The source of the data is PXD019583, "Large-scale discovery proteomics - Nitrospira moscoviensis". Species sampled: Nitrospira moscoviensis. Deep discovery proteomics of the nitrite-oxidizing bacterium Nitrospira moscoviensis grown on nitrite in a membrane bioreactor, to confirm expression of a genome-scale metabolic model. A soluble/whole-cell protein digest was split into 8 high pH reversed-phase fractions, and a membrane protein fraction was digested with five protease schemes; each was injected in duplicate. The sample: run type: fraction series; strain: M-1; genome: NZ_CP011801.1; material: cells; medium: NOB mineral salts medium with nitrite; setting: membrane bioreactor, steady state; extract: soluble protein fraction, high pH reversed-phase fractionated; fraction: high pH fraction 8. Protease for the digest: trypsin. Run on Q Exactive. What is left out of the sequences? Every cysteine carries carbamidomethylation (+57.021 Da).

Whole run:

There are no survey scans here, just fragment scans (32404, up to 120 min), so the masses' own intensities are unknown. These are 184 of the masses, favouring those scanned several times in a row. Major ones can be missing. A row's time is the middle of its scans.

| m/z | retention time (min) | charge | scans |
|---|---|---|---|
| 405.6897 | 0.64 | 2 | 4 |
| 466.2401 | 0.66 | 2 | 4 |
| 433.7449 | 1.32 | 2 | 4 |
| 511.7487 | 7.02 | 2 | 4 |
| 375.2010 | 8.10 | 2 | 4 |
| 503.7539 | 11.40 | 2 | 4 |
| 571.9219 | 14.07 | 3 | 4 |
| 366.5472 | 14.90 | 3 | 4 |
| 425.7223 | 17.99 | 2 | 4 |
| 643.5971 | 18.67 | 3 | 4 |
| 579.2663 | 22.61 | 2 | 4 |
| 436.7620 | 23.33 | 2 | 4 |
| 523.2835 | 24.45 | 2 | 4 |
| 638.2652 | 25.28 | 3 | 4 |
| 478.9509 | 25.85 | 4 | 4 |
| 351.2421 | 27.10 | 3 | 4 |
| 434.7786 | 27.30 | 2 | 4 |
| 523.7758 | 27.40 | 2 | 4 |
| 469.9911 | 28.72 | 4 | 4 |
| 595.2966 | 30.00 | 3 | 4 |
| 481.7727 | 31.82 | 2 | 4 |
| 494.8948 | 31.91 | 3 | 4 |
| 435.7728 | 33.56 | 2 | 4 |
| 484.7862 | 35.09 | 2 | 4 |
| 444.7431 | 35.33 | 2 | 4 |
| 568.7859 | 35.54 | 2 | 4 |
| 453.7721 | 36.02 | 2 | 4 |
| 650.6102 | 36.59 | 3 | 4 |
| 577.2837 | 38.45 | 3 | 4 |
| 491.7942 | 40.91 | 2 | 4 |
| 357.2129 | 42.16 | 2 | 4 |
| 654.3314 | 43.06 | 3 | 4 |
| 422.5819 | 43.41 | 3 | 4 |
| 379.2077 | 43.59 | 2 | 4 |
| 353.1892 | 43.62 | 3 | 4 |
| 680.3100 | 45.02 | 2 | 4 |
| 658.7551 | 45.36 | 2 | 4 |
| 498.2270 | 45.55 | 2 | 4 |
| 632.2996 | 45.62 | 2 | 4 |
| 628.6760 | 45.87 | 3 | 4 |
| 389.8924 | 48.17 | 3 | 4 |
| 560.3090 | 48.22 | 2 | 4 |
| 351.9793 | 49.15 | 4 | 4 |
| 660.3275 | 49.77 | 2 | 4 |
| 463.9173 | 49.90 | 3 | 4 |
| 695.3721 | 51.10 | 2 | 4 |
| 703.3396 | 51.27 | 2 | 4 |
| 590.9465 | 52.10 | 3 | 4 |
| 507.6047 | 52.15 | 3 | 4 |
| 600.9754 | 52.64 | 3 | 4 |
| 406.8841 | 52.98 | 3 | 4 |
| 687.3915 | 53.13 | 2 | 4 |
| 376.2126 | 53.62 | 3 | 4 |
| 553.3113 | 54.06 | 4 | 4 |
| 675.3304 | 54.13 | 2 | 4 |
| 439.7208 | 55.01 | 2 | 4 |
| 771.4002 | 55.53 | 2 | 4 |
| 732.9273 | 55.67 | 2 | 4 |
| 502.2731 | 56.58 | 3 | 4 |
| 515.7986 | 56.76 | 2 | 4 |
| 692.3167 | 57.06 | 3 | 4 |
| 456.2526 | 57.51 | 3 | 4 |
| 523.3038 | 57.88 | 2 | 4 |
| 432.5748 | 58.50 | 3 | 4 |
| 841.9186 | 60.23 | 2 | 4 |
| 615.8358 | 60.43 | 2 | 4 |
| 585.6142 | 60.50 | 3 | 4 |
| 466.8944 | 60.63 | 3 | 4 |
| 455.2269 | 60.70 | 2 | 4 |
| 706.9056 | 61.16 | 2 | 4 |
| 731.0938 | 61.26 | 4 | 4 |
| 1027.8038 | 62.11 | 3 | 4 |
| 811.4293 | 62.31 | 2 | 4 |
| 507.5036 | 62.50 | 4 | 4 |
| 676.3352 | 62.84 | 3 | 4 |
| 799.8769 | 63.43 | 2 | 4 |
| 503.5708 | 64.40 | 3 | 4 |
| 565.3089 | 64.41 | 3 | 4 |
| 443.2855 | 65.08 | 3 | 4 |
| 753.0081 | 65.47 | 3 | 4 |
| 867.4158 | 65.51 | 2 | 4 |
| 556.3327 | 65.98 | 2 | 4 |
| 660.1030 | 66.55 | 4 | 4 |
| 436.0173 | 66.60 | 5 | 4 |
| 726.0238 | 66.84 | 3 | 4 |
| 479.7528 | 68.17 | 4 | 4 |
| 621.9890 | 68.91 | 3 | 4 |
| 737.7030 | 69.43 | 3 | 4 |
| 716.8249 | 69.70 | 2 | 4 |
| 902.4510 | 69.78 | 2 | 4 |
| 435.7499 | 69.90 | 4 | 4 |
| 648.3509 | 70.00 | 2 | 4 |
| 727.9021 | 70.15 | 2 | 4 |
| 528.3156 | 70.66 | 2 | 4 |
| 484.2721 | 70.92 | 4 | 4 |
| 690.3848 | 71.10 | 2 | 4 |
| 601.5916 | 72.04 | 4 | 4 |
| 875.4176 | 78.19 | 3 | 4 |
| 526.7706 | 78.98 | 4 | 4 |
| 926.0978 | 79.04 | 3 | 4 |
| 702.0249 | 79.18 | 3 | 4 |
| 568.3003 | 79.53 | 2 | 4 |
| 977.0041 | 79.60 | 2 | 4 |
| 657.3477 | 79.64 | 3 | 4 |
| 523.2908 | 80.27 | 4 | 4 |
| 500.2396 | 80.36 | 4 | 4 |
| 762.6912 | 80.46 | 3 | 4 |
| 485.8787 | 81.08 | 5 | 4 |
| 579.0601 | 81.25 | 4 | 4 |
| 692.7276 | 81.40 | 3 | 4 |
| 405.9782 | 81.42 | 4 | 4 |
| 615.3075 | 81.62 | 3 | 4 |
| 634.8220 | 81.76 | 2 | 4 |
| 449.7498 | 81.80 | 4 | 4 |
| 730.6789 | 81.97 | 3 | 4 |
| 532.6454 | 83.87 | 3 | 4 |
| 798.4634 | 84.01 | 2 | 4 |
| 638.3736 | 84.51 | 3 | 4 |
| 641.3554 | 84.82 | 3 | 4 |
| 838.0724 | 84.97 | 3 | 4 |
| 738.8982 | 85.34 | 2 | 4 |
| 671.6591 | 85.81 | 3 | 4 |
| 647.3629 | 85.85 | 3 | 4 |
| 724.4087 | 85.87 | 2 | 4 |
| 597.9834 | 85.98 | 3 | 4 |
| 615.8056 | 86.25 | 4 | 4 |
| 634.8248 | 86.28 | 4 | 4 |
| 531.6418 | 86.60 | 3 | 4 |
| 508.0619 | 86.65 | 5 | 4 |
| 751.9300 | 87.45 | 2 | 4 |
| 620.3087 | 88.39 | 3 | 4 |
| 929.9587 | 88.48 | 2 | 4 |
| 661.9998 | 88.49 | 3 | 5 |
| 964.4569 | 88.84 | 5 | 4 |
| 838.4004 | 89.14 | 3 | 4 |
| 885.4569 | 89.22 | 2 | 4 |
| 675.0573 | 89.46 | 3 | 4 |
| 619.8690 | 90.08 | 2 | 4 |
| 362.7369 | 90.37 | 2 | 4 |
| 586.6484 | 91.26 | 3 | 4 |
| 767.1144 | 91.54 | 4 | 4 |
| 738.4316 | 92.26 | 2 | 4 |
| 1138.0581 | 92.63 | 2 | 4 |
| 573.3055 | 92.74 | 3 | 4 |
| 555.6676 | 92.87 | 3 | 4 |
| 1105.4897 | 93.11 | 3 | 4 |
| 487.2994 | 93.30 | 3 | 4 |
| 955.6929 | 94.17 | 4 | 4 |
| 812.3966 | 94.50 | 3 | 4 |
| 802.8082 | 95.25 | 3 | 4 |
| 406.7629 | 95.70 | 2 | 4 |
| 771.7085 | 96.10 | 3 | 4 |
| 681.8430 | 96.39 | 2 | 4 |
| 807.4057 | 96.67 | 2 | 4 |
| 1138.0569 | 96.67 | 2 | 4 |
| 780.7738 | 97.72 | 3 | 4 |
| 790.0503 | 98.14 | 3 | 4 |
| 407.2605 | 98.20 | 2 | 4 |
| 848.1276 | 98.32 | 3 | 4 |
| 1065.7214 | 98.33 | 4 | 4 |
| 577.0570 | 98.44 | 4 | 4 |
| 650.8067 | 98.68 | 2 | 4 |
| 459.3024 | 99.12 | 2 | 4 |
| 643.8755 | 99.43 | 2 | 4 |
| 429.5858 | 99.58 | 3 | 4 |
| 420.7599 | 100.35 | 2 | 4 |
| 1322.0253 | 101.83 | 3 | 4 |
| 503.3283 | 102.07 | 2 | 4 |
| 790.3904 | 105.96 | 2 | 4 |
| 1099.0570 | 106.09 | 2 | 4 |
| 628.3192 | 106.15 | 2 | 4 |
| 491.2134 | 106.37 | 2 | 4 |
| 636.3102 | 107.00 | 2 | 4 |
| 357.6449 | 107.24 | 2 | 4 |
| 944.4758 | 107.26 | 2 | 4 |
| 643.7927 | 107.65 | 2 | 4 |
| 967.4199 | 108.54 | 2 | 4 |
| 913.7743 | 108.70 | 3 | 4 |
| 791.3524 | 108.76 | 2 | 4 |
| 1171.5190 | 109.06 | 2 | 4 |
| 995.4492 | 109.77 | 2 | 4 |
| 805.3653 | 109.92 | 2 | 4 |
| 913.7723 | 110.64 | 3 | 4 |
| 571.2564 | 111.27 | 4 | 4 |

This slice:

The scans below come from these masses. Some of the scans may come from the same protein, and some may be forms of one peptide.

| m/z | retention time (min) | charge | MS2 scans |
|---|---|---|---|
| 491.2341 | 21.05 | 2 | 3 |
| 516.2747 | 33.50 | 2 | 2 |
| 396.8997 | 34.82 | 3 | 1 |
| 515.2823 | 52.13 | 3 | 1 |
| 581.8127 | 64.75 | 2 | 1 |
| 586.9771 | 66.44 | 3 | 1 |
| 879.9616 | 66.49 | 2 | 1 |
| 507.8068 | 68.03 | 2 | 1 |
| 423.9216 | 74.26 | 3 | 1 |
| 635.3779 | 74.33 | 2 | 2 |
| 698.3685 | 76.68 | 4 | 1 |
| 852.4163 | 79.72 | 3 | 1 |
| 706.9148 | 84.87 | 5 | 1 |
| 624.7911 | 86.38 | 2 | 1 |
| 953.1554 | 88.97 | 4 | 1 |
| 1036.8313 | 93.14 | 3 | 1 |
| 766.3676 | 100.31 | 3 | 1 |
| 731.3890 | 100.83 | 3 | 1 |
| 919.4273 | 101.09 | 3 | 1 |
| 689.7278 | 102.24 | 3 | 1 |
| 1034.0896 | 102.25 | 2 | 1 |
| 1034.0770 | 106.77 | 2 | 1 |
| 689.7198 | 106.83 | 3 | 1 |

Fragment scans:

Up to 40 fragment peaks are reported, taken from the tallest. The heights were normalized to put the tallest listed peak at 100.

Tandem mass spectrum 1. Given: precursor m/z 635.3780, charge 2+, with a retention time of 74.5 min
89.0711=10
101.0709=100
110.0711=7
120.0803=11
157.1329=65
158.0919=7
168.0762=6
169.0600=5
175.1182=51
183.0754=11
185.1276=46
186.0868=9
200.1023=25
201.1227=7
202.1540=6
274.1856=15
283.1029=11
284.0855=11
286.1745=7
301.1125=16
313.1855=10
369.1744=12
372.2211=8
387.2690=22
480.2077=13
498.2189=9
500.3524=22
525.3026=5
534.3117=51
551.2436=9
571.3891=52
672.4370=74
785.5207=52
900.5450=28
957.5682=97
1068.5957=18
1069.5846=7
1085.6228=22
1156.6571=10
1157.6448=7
Proposed peptide: LAQGDLTALLVR (almost certain)
Annotated peaks:
* 175.1182 = y1
* 274.1856 = y2
* 387.2690 = y3
* 500.3524 = y4
* 571.3891 = y5
* 672.4370 = y6
* 785.5207 = y7
* 900.5450 = y8
* 957.5682 = y9
* 1085.6228 = y10
* 1156.6571 = y11
* 185.1276 = b2
* 313.1855 = b3
* 158.0919 = y1-NH3
* 1068.5957 = y10-NH3
* 534.3117 = y10-H2O++
* 157.1329 = a2
* 186.0868 = internal QG
* 200.1023 = internal AQ
* 286.1745 = internal LTA
* 301.1125 = internal QGD
* 101.0709 = immonium Q

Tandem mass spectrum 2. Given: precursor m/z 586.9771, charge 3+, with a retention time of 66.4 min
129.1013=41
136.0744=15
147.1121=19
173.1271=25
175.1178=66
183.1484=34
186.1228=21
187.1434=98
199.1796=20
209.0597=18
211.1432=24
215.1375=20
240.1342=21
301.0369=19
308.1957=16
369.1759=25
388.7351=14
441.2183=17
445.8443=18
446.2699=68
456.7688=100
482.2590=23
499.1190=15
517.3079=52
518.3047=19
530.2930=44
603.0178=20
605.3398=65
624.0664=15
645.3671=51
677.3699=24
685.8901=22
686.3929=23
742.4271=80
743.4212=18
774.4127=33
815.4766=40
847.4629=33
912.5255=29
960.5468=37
Proposed peptide: EGTVLVGTVEEGAAGTLR (highly likely)
Annotated peaks:
* 175.1178 = y1
* 446.2699 = y4
* 517.3079 = y5
* 645.3671 = y7
* 774.4127 = y8
* 186.1228 = y3-H2O++
* 369.1759 = b4-H2O
* 482.2590 = b5-H2O

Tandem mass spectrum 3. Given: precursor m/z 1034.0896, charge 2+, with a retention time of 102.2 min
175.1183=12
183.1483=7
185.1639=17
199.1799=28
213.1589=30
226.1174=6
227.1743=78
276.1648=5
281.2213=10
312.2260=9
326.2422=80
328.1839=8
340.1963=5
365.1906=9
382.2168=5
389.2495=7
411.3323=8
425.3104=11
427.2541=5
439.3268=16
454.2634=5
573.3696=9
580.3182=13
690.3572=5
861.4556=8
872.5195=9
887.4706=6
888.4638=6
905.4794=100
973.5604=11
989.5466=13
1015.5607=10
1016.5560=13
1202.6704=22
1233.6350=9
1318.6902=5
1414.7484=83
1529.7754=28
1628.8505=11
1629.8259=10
Proposed peptide: LLVLVDPDTQTGLEALLTR (almost certain)
Annotated peaks:
* 175.1183 = y1
* 276.1648 = y2
* 389.2495 = y3
* 573.3696 = y5
* 872.5195 = y8
* 973.5604 = y9
* 1202.6704 = y11
* 1414.7484 = y13
* 1529.7754 = y14
* 1628.8505 = y15
* 227.1743 = b2
* 326.2422 = b3
* 439.3268 = b4
* 199.1799 = a2
* 411.3323 = a4
* 185.1639 = internal LV-CO
* 213.1589 = internal LV
* 312.2260 = internal VLV
* 328.1839 = internal LVD
* 425.3104 = internal LVLV
* 427.2541 = internal VLVD

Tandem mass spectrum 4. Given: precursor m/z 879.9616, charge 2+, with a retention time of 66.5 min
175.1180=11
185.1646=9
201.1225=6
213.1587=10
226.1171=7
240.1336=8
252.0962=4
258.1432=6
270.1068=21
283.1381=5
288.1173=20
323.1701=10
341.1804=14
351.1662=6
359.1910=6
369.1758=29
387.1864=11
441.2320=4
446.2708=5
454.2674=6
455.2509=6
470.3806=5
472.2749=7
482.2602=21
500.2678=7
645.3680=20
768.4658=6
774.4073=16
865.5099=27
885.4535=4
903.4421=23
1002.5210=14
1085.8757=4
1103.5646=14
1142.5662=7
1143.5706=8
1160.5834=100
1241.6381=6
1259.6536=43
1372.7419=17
Same neutral mass as scan 2, at another charge and at about the same time. Recurring here: scan 2's y1, y4, y7 and y8.
Proposed peptide: EGTVLVGTVEEGAAGTLR (almost certain)
Annotated peaks:
* 175.1180 = y1
* 446.2708 = y4
* 645.3680 = y7
* 774.4073 = y8
* 903.4421 = y9
* 1002.5210 = y10
* 1103.5646 = y11
* 1160.5834 = y12
* 1259.6536 = y13
* 1372.7419 = y14
* 288.1173 = b3
* 387.1864 = b4
* 500.2678 = b5
* 1142.5662 = y12-H2O
* 1143.5706 = y12-NH3
* 1241.6381 = y13-H2O
* 270.1068 = b3-H2O
* 369.1758 = b4-H2O
* 482.2602 = b5-H2O
* 359.1910 = a4
* 472.2749 = a5
* 185.1646 = internal VL-CO
* 201.1225 = internal TV
* 213.1587 = internal VL
* 240.1336 = internal GTV-H2O
* 258.1432 = internal GTV

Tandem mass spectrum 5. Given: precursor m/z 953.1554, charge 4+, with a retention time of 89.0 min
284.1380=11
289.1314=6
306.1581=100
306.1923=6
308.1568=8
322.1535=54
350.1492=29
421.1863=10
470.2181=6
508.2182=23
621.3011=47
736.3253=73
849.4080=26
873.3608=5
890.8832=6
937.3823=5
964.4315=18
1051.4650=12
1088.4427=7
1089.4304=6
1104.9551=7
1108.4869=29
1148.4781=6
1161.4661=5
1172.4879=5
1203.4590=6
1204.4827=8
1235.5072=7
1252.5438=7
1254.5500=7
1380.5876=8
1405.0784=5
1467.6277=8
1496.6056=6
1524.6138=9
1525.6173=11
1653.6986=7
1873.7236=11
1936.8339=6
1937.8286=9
Proposed peptide: unidentified

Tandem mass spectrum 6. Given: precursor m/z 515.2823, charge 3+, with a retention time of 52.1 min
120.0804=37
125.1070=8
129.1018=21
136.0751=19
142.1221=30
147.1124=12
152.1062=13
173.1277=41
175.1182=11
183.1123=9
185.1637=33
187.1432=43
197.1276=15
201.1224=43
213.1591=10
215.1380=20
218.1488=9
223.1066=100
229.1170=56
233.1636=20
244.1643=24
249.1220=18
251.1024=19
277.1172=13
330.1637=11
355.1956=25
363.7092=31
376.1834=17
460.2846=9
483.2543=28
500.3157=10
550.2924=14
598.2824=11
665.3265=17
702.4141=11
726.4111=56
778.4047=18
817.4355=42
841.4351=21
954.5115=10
Proposed peptide: LTVEFIDPEKQPK (almost certain)
Annotated peaks:
* 147.1124 = y1
* 244.1643 = y2
* 500.3157 = y4
* 726.4111 = y6
* 363.7092 = y6++
* 841.4351 = y7
* 215.1380 = b2
* 129.1018 = y1-H2O
* 355.1956 = y3-NH3
* 197.1276 = b2-H2O
* 187.1432 = a2
* 330.1637 = internal TVE
* 376.1834 = internal VEF
* 483.2543 = internal PEKQ
* 120.0804 = immonium F

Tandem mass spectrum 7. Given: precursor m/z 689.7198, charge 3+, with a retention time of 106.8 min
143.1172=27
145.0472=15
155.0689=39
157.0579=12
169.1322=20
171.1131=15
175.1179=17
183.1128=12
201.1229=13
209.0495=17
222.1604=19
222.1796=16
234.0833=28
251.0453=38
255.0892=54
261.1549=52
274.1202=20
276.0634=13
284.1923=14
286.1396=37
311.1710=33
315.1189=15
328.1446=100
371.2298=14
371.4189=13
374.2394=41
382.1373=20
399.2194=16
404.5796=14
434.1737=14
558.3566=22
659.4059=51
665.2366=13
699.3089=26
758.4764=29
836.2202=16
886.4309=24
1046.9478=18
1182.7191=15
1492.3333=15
Proposed peptide: GLDILCDVPVNLVTAILGGK (highly likely)
Annotated peaks:
* 261.1549 = y3
* 374.2394 = y4
* 558.3566 = y6
* 659.4059 = y7
* 758.4764 = y8
* 171.1131 = b2
* 286.1396 = b3
* 399.2194 = b4
* 886.4309 = b8
* 371.2298 = y8-NH3++
* 143.1172 = a2
* 311.1710 = internal PVN

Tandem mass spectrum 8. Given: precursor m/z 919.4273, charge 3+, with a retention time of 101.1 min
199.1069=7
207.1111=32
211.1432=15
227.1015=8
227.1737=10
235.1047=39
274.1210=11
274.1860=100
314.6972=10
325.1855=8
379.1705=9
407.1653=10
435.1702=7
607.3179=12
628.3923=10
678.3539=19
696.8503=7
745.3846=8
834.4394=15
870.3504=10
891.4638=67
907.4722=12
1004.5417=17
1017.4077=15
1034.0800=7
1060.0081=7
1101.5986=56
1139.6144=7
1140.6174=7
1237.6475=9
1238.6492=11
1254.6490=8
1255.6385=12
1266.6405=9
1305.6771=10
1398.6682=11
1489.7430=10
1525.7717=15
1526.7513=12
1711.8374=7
Proposed peptide: YALCMPDGHWGYGFPIGGVAAFDVR (highly likely)
Annotated peaks:
* 274.1860 = y2
* 607.3179 = y5
* 678.3539 = y6
* 834.4394 = y8
* 891.4638 = y9
* 1004.5417 = y10
* 1101.5986 = y11
* 1305.6771 = y13
* 1525.7717 = y15
* 1711.8374 = y16
* 235.1047 = b2
* 207.1111 = a2
* 211.1432 = internal PI
* 274.1210 = internal LC
* 325.1855 = internal PIGG
* 407.1653 = internal PDGH

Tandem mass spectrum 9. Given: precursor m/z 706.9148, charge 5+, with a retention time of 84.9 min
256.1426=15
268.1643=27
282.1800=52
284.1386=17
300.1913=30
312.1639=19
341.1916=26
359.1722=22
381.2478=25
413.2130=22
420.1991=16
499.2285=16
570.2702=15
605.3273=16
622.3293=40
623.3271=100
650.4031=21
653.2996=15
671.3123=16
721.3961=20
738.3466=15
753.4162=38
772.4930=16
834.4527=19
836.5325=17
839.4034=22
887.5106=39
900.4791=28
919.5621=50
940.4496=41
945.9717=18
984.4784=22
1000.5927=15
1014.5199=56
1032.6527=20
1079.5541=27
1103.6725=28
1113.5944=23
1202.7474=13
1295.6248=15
Proposed peptide: unknown

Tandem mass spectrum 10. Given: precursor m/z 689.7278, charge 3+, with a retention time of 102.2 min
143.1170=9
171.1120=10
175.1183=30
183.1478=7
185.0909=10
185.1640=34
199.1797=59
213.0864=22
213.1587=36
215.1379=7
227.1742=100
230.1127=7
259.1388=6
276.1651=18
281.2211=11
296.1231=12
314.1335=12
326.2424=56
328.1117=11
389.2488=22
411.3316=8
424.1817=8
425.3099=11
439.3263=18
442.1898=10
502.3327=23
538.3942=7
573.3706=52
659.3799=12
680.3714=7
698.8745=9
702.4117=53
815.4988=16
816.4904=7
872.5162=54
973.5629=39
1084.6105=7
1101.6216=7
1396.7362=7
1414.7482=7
Same neutral mass as scan 3, at another charge and at about the same time. Recurring here: scan 3's b4, y1, y2, y3, y5, y8, y9 and y13.
Proposed peptide: LLVLVDPDTQTGLEALLTR (almost certain)
Annotated peaks:
* 175.1183 = y1
* 276.1651 = y2
* 389.2488 = y3
* 502.3327 = y4
* 573.3706 = y5
* 702.4117 = y6
* 815.4988 = y7
* 872.5162 = y8
* 973.5629 = y9
* 1101.6216 = y10
* 1414.7482 = y13
* 227.1742 = b2
* 326.2424 = b3
* 439.3263 = b4
* 538.3942 = b5
* 259.1388 = y2-NH3
* 1396.7362 = y13-H2O
* 698.8745 = y13-H2O++
* 199.1797 = a2
* 411.3316 = a4
* 143.1170 = internal GL-CO
* 171.1120 = internal GL
* 185.0909 = internal DP-CO
* 185.1640 = internal LV-CO
* 213.0864 = internal DP
* 213.1587 = internal LV
* 215.1379 = internal LT
* 230.1127 = internal TQ
* 296.1231 = internal PDT-H2O
* 314.1335 = internal PDT
* 328.1117 = internal DPD
* 425.3099 = internal LVLV
* 442.1898 = internal PDTQ

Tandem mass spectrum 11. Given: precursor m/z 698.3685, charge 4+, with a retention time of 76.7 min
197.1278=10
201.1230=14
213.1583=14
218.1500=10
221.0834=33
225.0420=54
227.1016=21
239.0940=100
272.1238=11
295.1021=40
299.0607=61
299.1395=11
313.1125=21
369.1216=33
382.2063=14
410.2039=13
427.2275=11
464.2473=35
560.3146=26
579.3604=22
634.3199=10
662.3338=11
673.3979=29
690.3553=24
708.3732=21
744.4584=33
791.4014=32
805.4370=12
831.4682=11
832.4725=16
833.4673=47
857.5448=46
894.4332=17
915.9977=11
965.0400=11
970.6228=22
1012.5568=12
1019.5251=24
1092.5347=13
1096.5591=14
Proposed peptide: no reliable match

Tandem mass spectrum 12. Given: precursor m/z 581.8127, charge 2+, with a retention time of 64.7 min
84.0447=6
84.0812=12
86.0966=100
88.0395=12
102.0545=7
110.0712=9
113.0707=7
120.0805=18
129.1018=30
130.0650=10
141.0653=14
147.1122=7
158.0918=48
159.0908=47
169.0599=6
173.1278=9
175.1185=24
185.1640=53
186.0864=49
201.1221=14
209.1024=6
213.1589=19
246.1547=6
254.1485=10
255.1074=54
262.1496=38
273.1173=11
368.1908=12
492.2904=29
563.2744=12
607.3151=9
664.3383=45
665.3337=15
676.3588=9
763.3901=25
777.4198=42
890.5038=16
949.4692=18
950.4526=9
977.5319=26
Proposed peptide: NASLLGDFVAR (almost certain)
Annotated peaks:
* 175.1185 = y1
* 246.1547 = y2
* 492.2904 = y4
* 607.3151 = y5
* 664.3383 = y6
* 777.4198 = y7
* 890.5038 = y8
* 977.5319 = y9
* 186.0864 = b2
* 273.1173 = b3
* 169.0599 = b2-NH3
* 255.1074 = b3-H2O
* 368.1908 = b4-H2O
* 158.0918 = a2
* 173.1278 = internal SL-CO
* 201.1221 = internal SL
* 86.0966 = immonium L/I
* 88.0395 = immonium D
* 120.0805 = immonium F

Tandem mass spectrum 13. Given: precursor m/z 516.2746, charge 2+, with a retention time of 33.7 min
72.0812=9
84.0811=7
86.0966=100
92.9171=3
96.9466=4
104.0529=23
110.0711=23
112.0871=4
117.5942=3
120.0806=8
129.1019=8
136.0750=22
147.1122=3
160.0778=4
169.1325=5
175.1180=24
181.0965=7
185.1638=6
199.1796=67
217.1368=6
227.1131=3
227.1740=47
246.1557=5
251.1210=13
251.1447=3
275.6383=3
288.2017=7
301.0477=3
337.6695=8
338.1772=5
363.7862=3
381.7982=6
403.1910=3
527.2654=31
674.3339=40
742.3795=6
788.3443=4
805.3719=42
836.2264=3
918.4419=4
Proposed peptide: LLMFGSHAR (almost certain)
Annotated peaks:
* 175.1180 = y1
* 246.1557 = y2
* 527.2654 = y5
* 674.3339 = y6
* 337.6695 = y6++
* 805.3719 = y7
* 403.1910 = y7++
* 227.1740 = b2
* 227.1131 = y4-NH3++
* 788.3443 = y7-NH3
* 199.1796 = a2
* 86.0966 = immonium L/I
* 104.0529 = immonium M
* 110.0711 = immonium H
* 112.0871 = immonium R-NH3
* 120.0806 = immonium F

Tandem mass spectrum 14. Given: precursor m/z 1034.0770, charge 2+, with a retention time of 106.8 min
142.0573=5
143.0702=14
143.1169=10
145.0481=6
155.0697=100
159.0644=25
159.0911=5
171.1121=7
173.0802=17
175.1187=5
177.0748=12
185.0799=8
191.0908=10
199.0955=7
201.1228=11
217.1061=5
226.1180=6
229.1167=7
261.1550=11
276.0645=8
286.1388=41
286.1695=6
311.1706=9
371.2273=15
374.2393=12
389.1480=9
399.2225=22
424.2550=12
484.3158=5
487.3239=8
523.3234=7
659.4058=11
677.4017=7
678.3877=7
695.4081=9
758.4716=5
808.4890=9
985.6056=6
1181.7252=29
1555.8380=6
Same neutral mass as scan 7, at another charge and at about the same time. Recurring here: that scan's b2, b3, b4, y3, y4, y7 and y8.
Proposed peptide: GLDILCDVPVNLVTAILGGK (almost certain)
Annotated peaks:
* 261.1550 = y3
* 374.2393 = y4
* 487.3239 = y5
* 659.4058 = y7
* 758.4716 = y8
* 985.6056 = y10
* 1181.7252 = y12
* 1555.8380 = y15
* 171.1121 = b2
* 286.1388 = b3
* 399.2225 = b4
* 143.1169 = a2
* 371.2273 = a4
* 311.1706 = internal PVN
* 389.1480 = internal LCD
* 424.2550 = internal PVNL
* 523.3234 = internal PVNLV

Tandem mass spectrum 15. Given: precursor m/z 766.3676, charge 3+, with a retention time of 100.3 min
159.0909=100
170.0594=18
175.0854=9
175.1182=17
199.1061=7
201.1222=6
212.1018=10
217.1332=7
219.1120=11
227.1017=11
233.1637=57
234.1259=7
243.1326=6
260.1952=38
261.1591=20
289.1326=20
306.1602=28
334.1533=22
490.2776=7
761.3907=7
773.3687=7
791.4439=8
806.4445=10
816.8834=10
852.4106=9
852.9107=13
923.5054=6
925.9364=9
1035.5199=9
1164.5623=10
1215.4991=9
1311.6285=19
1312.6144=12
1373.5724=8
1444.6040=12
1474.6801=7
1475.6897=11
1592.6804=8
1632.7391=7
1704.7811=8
Proposed peptide: LFWFASAYFENDRFQDLK (almost certain)
Annotated peaks:
* 260.1952 = y2
* 806.4445 = y6
* 1035.5199 = y8
* 1164.5623 = y9
* 1311.6285 = y10
* 1474.6801 = y11
* 773.3687 = y12++
* 816.8834 = y13++
* 925.9364 = y15++
* 261.1591 = b2
* 233.1637 = a2
* 219.1120 = internal FA
* 306.1602 = internal FW-CO
* 334.1533 = internal FW
* 159.0909 = immonium W
* 1475.6897 = y11 isotope

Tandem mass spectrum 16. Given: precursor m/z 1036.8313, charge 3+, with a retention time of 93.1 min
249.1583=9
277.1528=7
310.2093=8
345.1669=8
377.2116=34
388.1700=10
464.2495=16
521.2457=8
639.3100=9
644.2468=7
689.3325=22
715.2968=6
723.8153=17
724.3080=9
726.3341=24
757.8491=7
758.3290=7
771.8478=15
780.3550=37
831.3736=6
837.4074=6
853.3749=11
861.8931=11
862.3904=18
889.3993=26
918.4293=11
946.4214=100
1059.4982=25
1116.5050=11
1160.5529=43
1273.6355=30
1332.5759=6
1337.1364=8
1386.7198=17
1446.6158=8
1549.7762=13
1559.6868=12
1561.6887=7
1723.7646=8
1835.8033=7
Proposed peptide: YNSRPAPGTGDTDNLYLITLGYSFDTTR (almost certain)
Annotated peaks:
* 377.2116 = y3
* 639.3100 = y5
* 726.3341 = y6
* 889.3993 = y7
* 946.4214 = y8
* 1059.4982 = y9
* 1160.5529 = y10
* 1273.6355 = y11
* 1386.7198 = y12
* 1549.7762 = y13
* 521.2457 = b4
* 689.3325 = b6
* 345.1669 = b6++
* 1116.5050 = b11
* 1332.5759 = b13
* 1446.6158 = b14
* 723.8153 = b14++
* 1559.6868 = b15
* 780.3550 = b15++
* 861.8931 = b16++
* 918.4293 = b17++
* 715.2968 = b14-NH3++
* 771.8478 = b15-NH3++
* 853.3749 = b16-NH3++
* 249.1583 = internal LY-CO
* 277.1528 = internal LY
* 862.3904 = b16++ isotope

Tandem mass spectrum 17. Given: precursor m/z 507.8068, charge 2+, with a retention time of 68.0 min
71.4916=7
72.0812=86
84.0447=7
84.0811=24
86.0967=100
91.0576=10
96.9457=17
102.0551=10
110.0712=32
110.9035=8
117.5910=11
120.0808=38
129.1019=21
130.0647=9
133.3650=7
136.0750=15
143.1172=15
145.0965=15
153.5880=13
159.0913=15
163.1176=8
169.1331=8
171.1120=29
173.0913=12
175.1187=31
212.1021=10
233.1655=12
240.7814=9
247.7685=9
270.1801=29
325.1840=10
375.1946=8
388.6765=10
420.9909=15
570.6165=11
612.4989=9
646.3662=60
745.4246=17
Proposed peptide: LGVVPNLFR (highly likely)
Annotated peaks:
* 175.1187 = y1
* 646.3662 = y5
* 745.4246 = y6
* 171.1120 = b2
* 270.1801 = b3
* 143.1172 = a2
* 212.1021 = internal PN
* 325.1840 = internal PNL
* 72.0812 = immonium V
* 86.0967 = immonium L/I
* 120.0808 = immonium F

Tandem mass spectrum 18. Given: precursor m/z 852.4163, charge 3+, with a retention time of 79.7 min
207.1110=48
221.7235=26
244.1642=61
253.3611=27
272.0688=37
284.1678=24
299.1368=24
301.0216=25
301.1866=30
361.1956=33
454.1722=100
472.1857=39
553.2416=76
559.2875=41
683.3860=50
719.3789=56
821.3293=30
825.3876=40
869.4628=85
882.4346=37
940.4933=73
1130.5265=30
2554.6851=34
Proposed peptide: (-17.03)-QCVTVKPTYSAAYYAWAQSLHK (highly likely)
Annotated peaks:
* 284.1678 = y2
* 683.3860 = y6
* 869.4628 = y7
* 940.4933 = y8
* 272.0688 = b2
* 472.1857 = b4
* 454.1722 = b4-H2O
* 553.2416 = b5-H2O
* 1130.5265 = b10-NH3

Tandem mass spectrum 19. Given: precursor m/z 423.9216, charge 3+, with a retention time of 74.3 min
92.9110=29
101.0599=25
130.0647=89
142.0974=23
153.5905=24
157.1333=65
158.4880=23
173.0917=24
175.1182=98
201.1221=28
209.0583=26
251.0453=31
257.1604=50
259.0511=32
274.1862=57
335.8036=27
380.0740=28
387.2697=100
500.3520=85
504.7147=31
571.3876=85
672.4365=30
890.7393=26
The same neutral mass as scan 1, at another charge and at about the same time. The peaks in common include scan 1's y1, y2, y3, y4, y5 and y6.
Proposed peptide: LAQGDLTALLVR (almost certain)
Annotated peaks:
* 175.1182 = y1
* 274.1862 = y2
* 387.2697 = y3
* 500.3520 = y4
* 571.3876 = y5
* 672.4365 = y6
* 257.1604 = y2-NH3
* 157.1333 = a2
* 173.0917 = internal TA

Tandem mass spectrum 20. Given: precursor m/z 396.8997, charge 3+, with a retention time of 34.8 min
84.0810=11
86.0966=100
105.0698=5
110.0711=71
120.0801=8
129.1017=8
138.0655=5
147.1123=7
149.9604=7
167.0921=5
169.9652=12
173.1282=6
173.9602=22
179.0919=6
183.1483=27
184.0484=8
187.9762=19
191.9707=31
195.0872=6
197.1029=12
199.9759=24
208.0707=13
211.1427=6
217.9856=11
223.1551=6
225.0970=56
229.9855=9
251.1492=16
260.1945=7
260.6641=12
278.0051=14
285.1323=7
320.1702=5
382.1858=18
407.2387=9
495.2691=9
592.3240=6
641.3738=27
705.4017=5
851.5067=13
Proposed peptide: ISHPLPFHLK (highly likely)
Annotated peaks:
* 147.1123 = y1
* 260.1945 = y2
* 641.3738 = y5
* 851.5067 = y7
* 129.1017 = y1-H2O
* 320.1702 = b3-H2O
* 173.1282 = a2
* 382.1858 = internal PFH
* 495.2691 = internal LPFH
* 592.3240 = internal PLPFH
* 84.0810 = immonium K-NH3
* 86.0966 = immonium L/I
* 110.0711 = immonium H
* 120.0801 = immonium F

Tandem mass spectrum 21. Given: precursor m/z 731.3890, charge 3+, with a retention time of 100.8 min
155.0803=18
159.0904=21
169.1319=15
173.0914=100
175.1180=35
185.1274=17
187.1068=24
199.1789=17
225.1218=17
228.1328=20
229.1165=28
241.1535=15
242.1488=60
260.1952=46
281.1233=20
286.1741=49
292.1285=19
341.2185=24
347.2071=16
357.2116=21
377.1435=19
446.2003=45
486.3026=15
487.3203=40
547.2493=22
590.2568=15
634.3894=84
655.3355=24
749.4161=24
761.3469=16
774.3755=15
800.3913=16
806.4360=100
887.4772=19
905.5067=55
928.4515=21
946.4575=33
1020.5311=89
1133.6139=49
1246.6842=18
Proposed peptide: TALASGPGYQIIDVGDFGGILK (almost certain)
Annotated peaks:
* 260.1952 = y2
* 487.3203 = y5
* 634.3894 = y6
* 749.4161 = y7
* 806.4360 = y8
* 905.5067 = y9
* 1020.5311 = y10
* 1133.6139 = y11
* 173.0914 = b2
* 286.1741 = b3
* 357.2116 = b4
* 655.3355 = b8
* 946.4575 = b10
* 155.0803 = b2-H2O
* 800.3913 = b9-H2O
* 928.4515 = b10-H2O
* 185.1274 = internal AL
* 228.1328 = internal GGI
* 229.1165 = internal ID
* 242.1488 = internal QI
* 292.1285 = internal YQ
* 341.2185 = internal GGIL
* 377.1435 = internal GDFG
* 446.2003 = internal PGYQ

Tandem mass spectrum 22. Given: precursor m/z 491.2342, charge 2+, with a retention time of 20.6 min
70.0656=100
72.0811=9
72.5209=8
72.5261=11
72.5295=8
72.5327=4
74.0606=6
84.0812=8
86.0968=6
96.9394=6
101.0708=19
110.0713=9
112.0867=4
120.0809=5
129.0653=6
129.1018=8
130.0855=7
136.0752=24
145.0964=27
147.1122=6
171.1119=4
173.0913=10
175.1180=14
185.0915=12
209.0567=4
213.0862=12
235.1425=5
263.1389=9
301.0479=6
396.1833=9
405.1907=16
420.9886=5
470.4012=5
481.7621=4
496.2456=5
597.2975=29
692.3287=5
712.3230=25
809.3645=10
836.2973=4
Proposed peptide: TAPDTSSFR (almost certain)
Annotated peaks:
* 175.1180 = y1
* 496.2456 = y4
* 597.2975 = y5
* 712.3230 = y6
* 405.1907 = y7++
* 173.0913 = b2
* 396.1833 = y7-H2O++
* 74.0606 = a1
* 145.0964 = a2
* 185.0915 = internal PD-CO
* 213.0862 = internal PD
* 70.0656 = immonium P
* 112.0867 = immonium R-NH3
* 120.0809 = immonium F

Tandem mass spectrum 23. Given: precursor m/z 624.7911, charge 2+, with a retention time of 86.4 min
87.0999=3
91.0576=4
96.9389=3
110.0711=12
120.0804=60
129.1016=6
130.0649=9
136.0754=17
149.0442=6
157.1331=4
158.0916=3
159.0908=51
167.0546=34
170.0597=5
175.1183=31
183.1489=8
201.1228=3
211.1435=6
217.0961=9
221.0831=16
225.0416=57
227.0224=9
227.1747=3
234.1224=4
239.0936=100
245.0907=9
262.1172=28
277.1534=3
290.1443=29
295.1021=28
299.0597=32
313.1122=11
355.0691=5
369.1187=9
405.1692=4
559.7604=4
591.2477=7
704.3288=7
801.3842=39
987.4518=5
Proposed peptide: FNWPLWDDR (almost certain)
Annotated peaks:
* 175.1183 = y1
* 290.1443 = y2
* 405.1692 = y3
* 591.2477 = y4
* 704.3288 = y5
* 801.3842 = y6
* 987.4518 = y7
* 262.1172 = b2
* 158.0916 = y1-NH3
* 245.0907 = b2-NH3
* 234.1224 = a2
* 183.1489 = internal PL-CO
* 211.1435 = internal PL
* 120.0804 = immonium F
* 159.0908 = immonium W

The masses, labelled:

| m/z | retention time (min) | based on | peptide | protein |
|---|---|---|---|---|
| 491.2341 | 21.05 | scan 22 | TAPDTSSFR | DUF481 domain-containing protein (A0A0K2G6T4) |
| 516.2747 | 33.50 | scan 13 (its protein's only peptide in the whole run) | LLMFGSHAR | Polymerase nucleotidyl transferase domain-containing protein (A0A0K2G834) (rests on one peptide) |
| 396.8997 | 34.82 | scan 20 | ISHPLPFHLK | DUF481 domain-containing protein (A0A0K2G6T4) |
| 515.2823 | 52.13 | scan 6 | LTVEFIDPEKQPK | Uncharacterized protein (A0A0K2G9R6) |
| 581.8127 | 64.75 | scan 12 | NASLLGDFVAR | DUF481 domain-containing protein (A0A0K2G6T4) |
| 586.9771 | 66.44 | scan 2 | EGTVLVGTVEEGAAGTLR | DUF481 domain-containing protein (A0A0K2G6T4) |
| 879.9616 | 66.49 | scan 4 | EGTVLVGTVEEGAAGTLR | DUF481 domain-containing protein (A0A0K2G6T4) |
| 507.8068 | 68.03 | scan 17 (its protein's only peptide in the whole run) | LGVVPNLFR | Putative peroxidase-related enzyme (A0A0K2GI60) (rests on one peptide) |
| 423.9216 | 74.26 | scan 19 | LAQGDLTALLVR | Uncharacterized protein (A0A0K2G9R6) |
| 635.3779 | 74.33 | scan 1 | LAQGDLTALLVR | Uncharacterized protein (A0A0K2G9R6) |
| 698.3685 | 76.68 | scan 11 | not assigned | - |
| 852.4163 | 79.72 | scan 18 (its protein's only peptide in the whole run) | (-17.03)-QCVTVKPTYSAAYYAWAQSLHK | Uncharacterized protein (A0A0K2GHA6) (rests on one peptide) |
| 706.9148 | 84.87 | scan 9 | not assigned | - |
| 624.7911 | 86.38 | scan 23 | FNWPLWDDR | DUF481 domain-containing protein (A0A0K2G6T4) |
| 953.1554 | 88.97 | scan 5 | not assigned | - |
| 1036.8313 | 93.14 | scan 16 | YNSRPAPGTGDTDNLYLITLGYSFDTTR | DUF481 domain-containing protein (A0A0K2G6T4) |
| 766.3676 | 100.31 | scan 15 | LFWFASAYFENDRFQDLK | DUF481 domain-containing protein (A0A0K2G6T4) |
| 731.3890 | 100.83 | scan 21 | TALASGPGYQIIDVGDFGGILK | DUF481 domain-containing protein (A0A0K2G6T4) |
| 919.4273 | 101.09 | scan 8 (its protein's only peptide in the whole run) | YALCMPDGHWGYGFPIGGVAAFDVR | rtcB (rests on one peptide) |
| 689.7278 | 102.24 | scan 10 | LLVLVDPDTQTGLEALLTR | Uncharacterized protein (A0A0K2G9R6) |
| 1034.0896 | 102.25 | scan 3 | LLVLVDPDTQTGLEALLTR | Uncharacterized protein (A0A0K2G9R6) |
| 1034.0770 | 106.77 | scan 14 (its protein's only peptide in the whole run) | GLDILCDVPVNLVTAILGGK | dnaJ (rests on one peptide) |
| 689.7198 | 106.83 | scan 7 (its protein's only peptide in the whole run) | GLDILCDVPVNLVTAILGGK | dnaJ (rests on one peptide) |

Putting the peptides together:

- Scans 1, 3, 6, 10 and 19: 3 peptides of Uncharacterized protein (NITMOv2_1173, A0A0K2G9R6). These scans cover residues 150-162, 287-305 and 322-333 of its 507 residues.
- Scans 2, 4, 12, 15, 16, 20, 21, 22 and 23: 8 peptides of DUF481 domain-containing protein (NITMOv2_0200, A0A0K2G6T4). These scans cover residues 73-100, 149-159, 199-216, 219-240, 259-267, 274-282 and 327-354 of its 356 residues.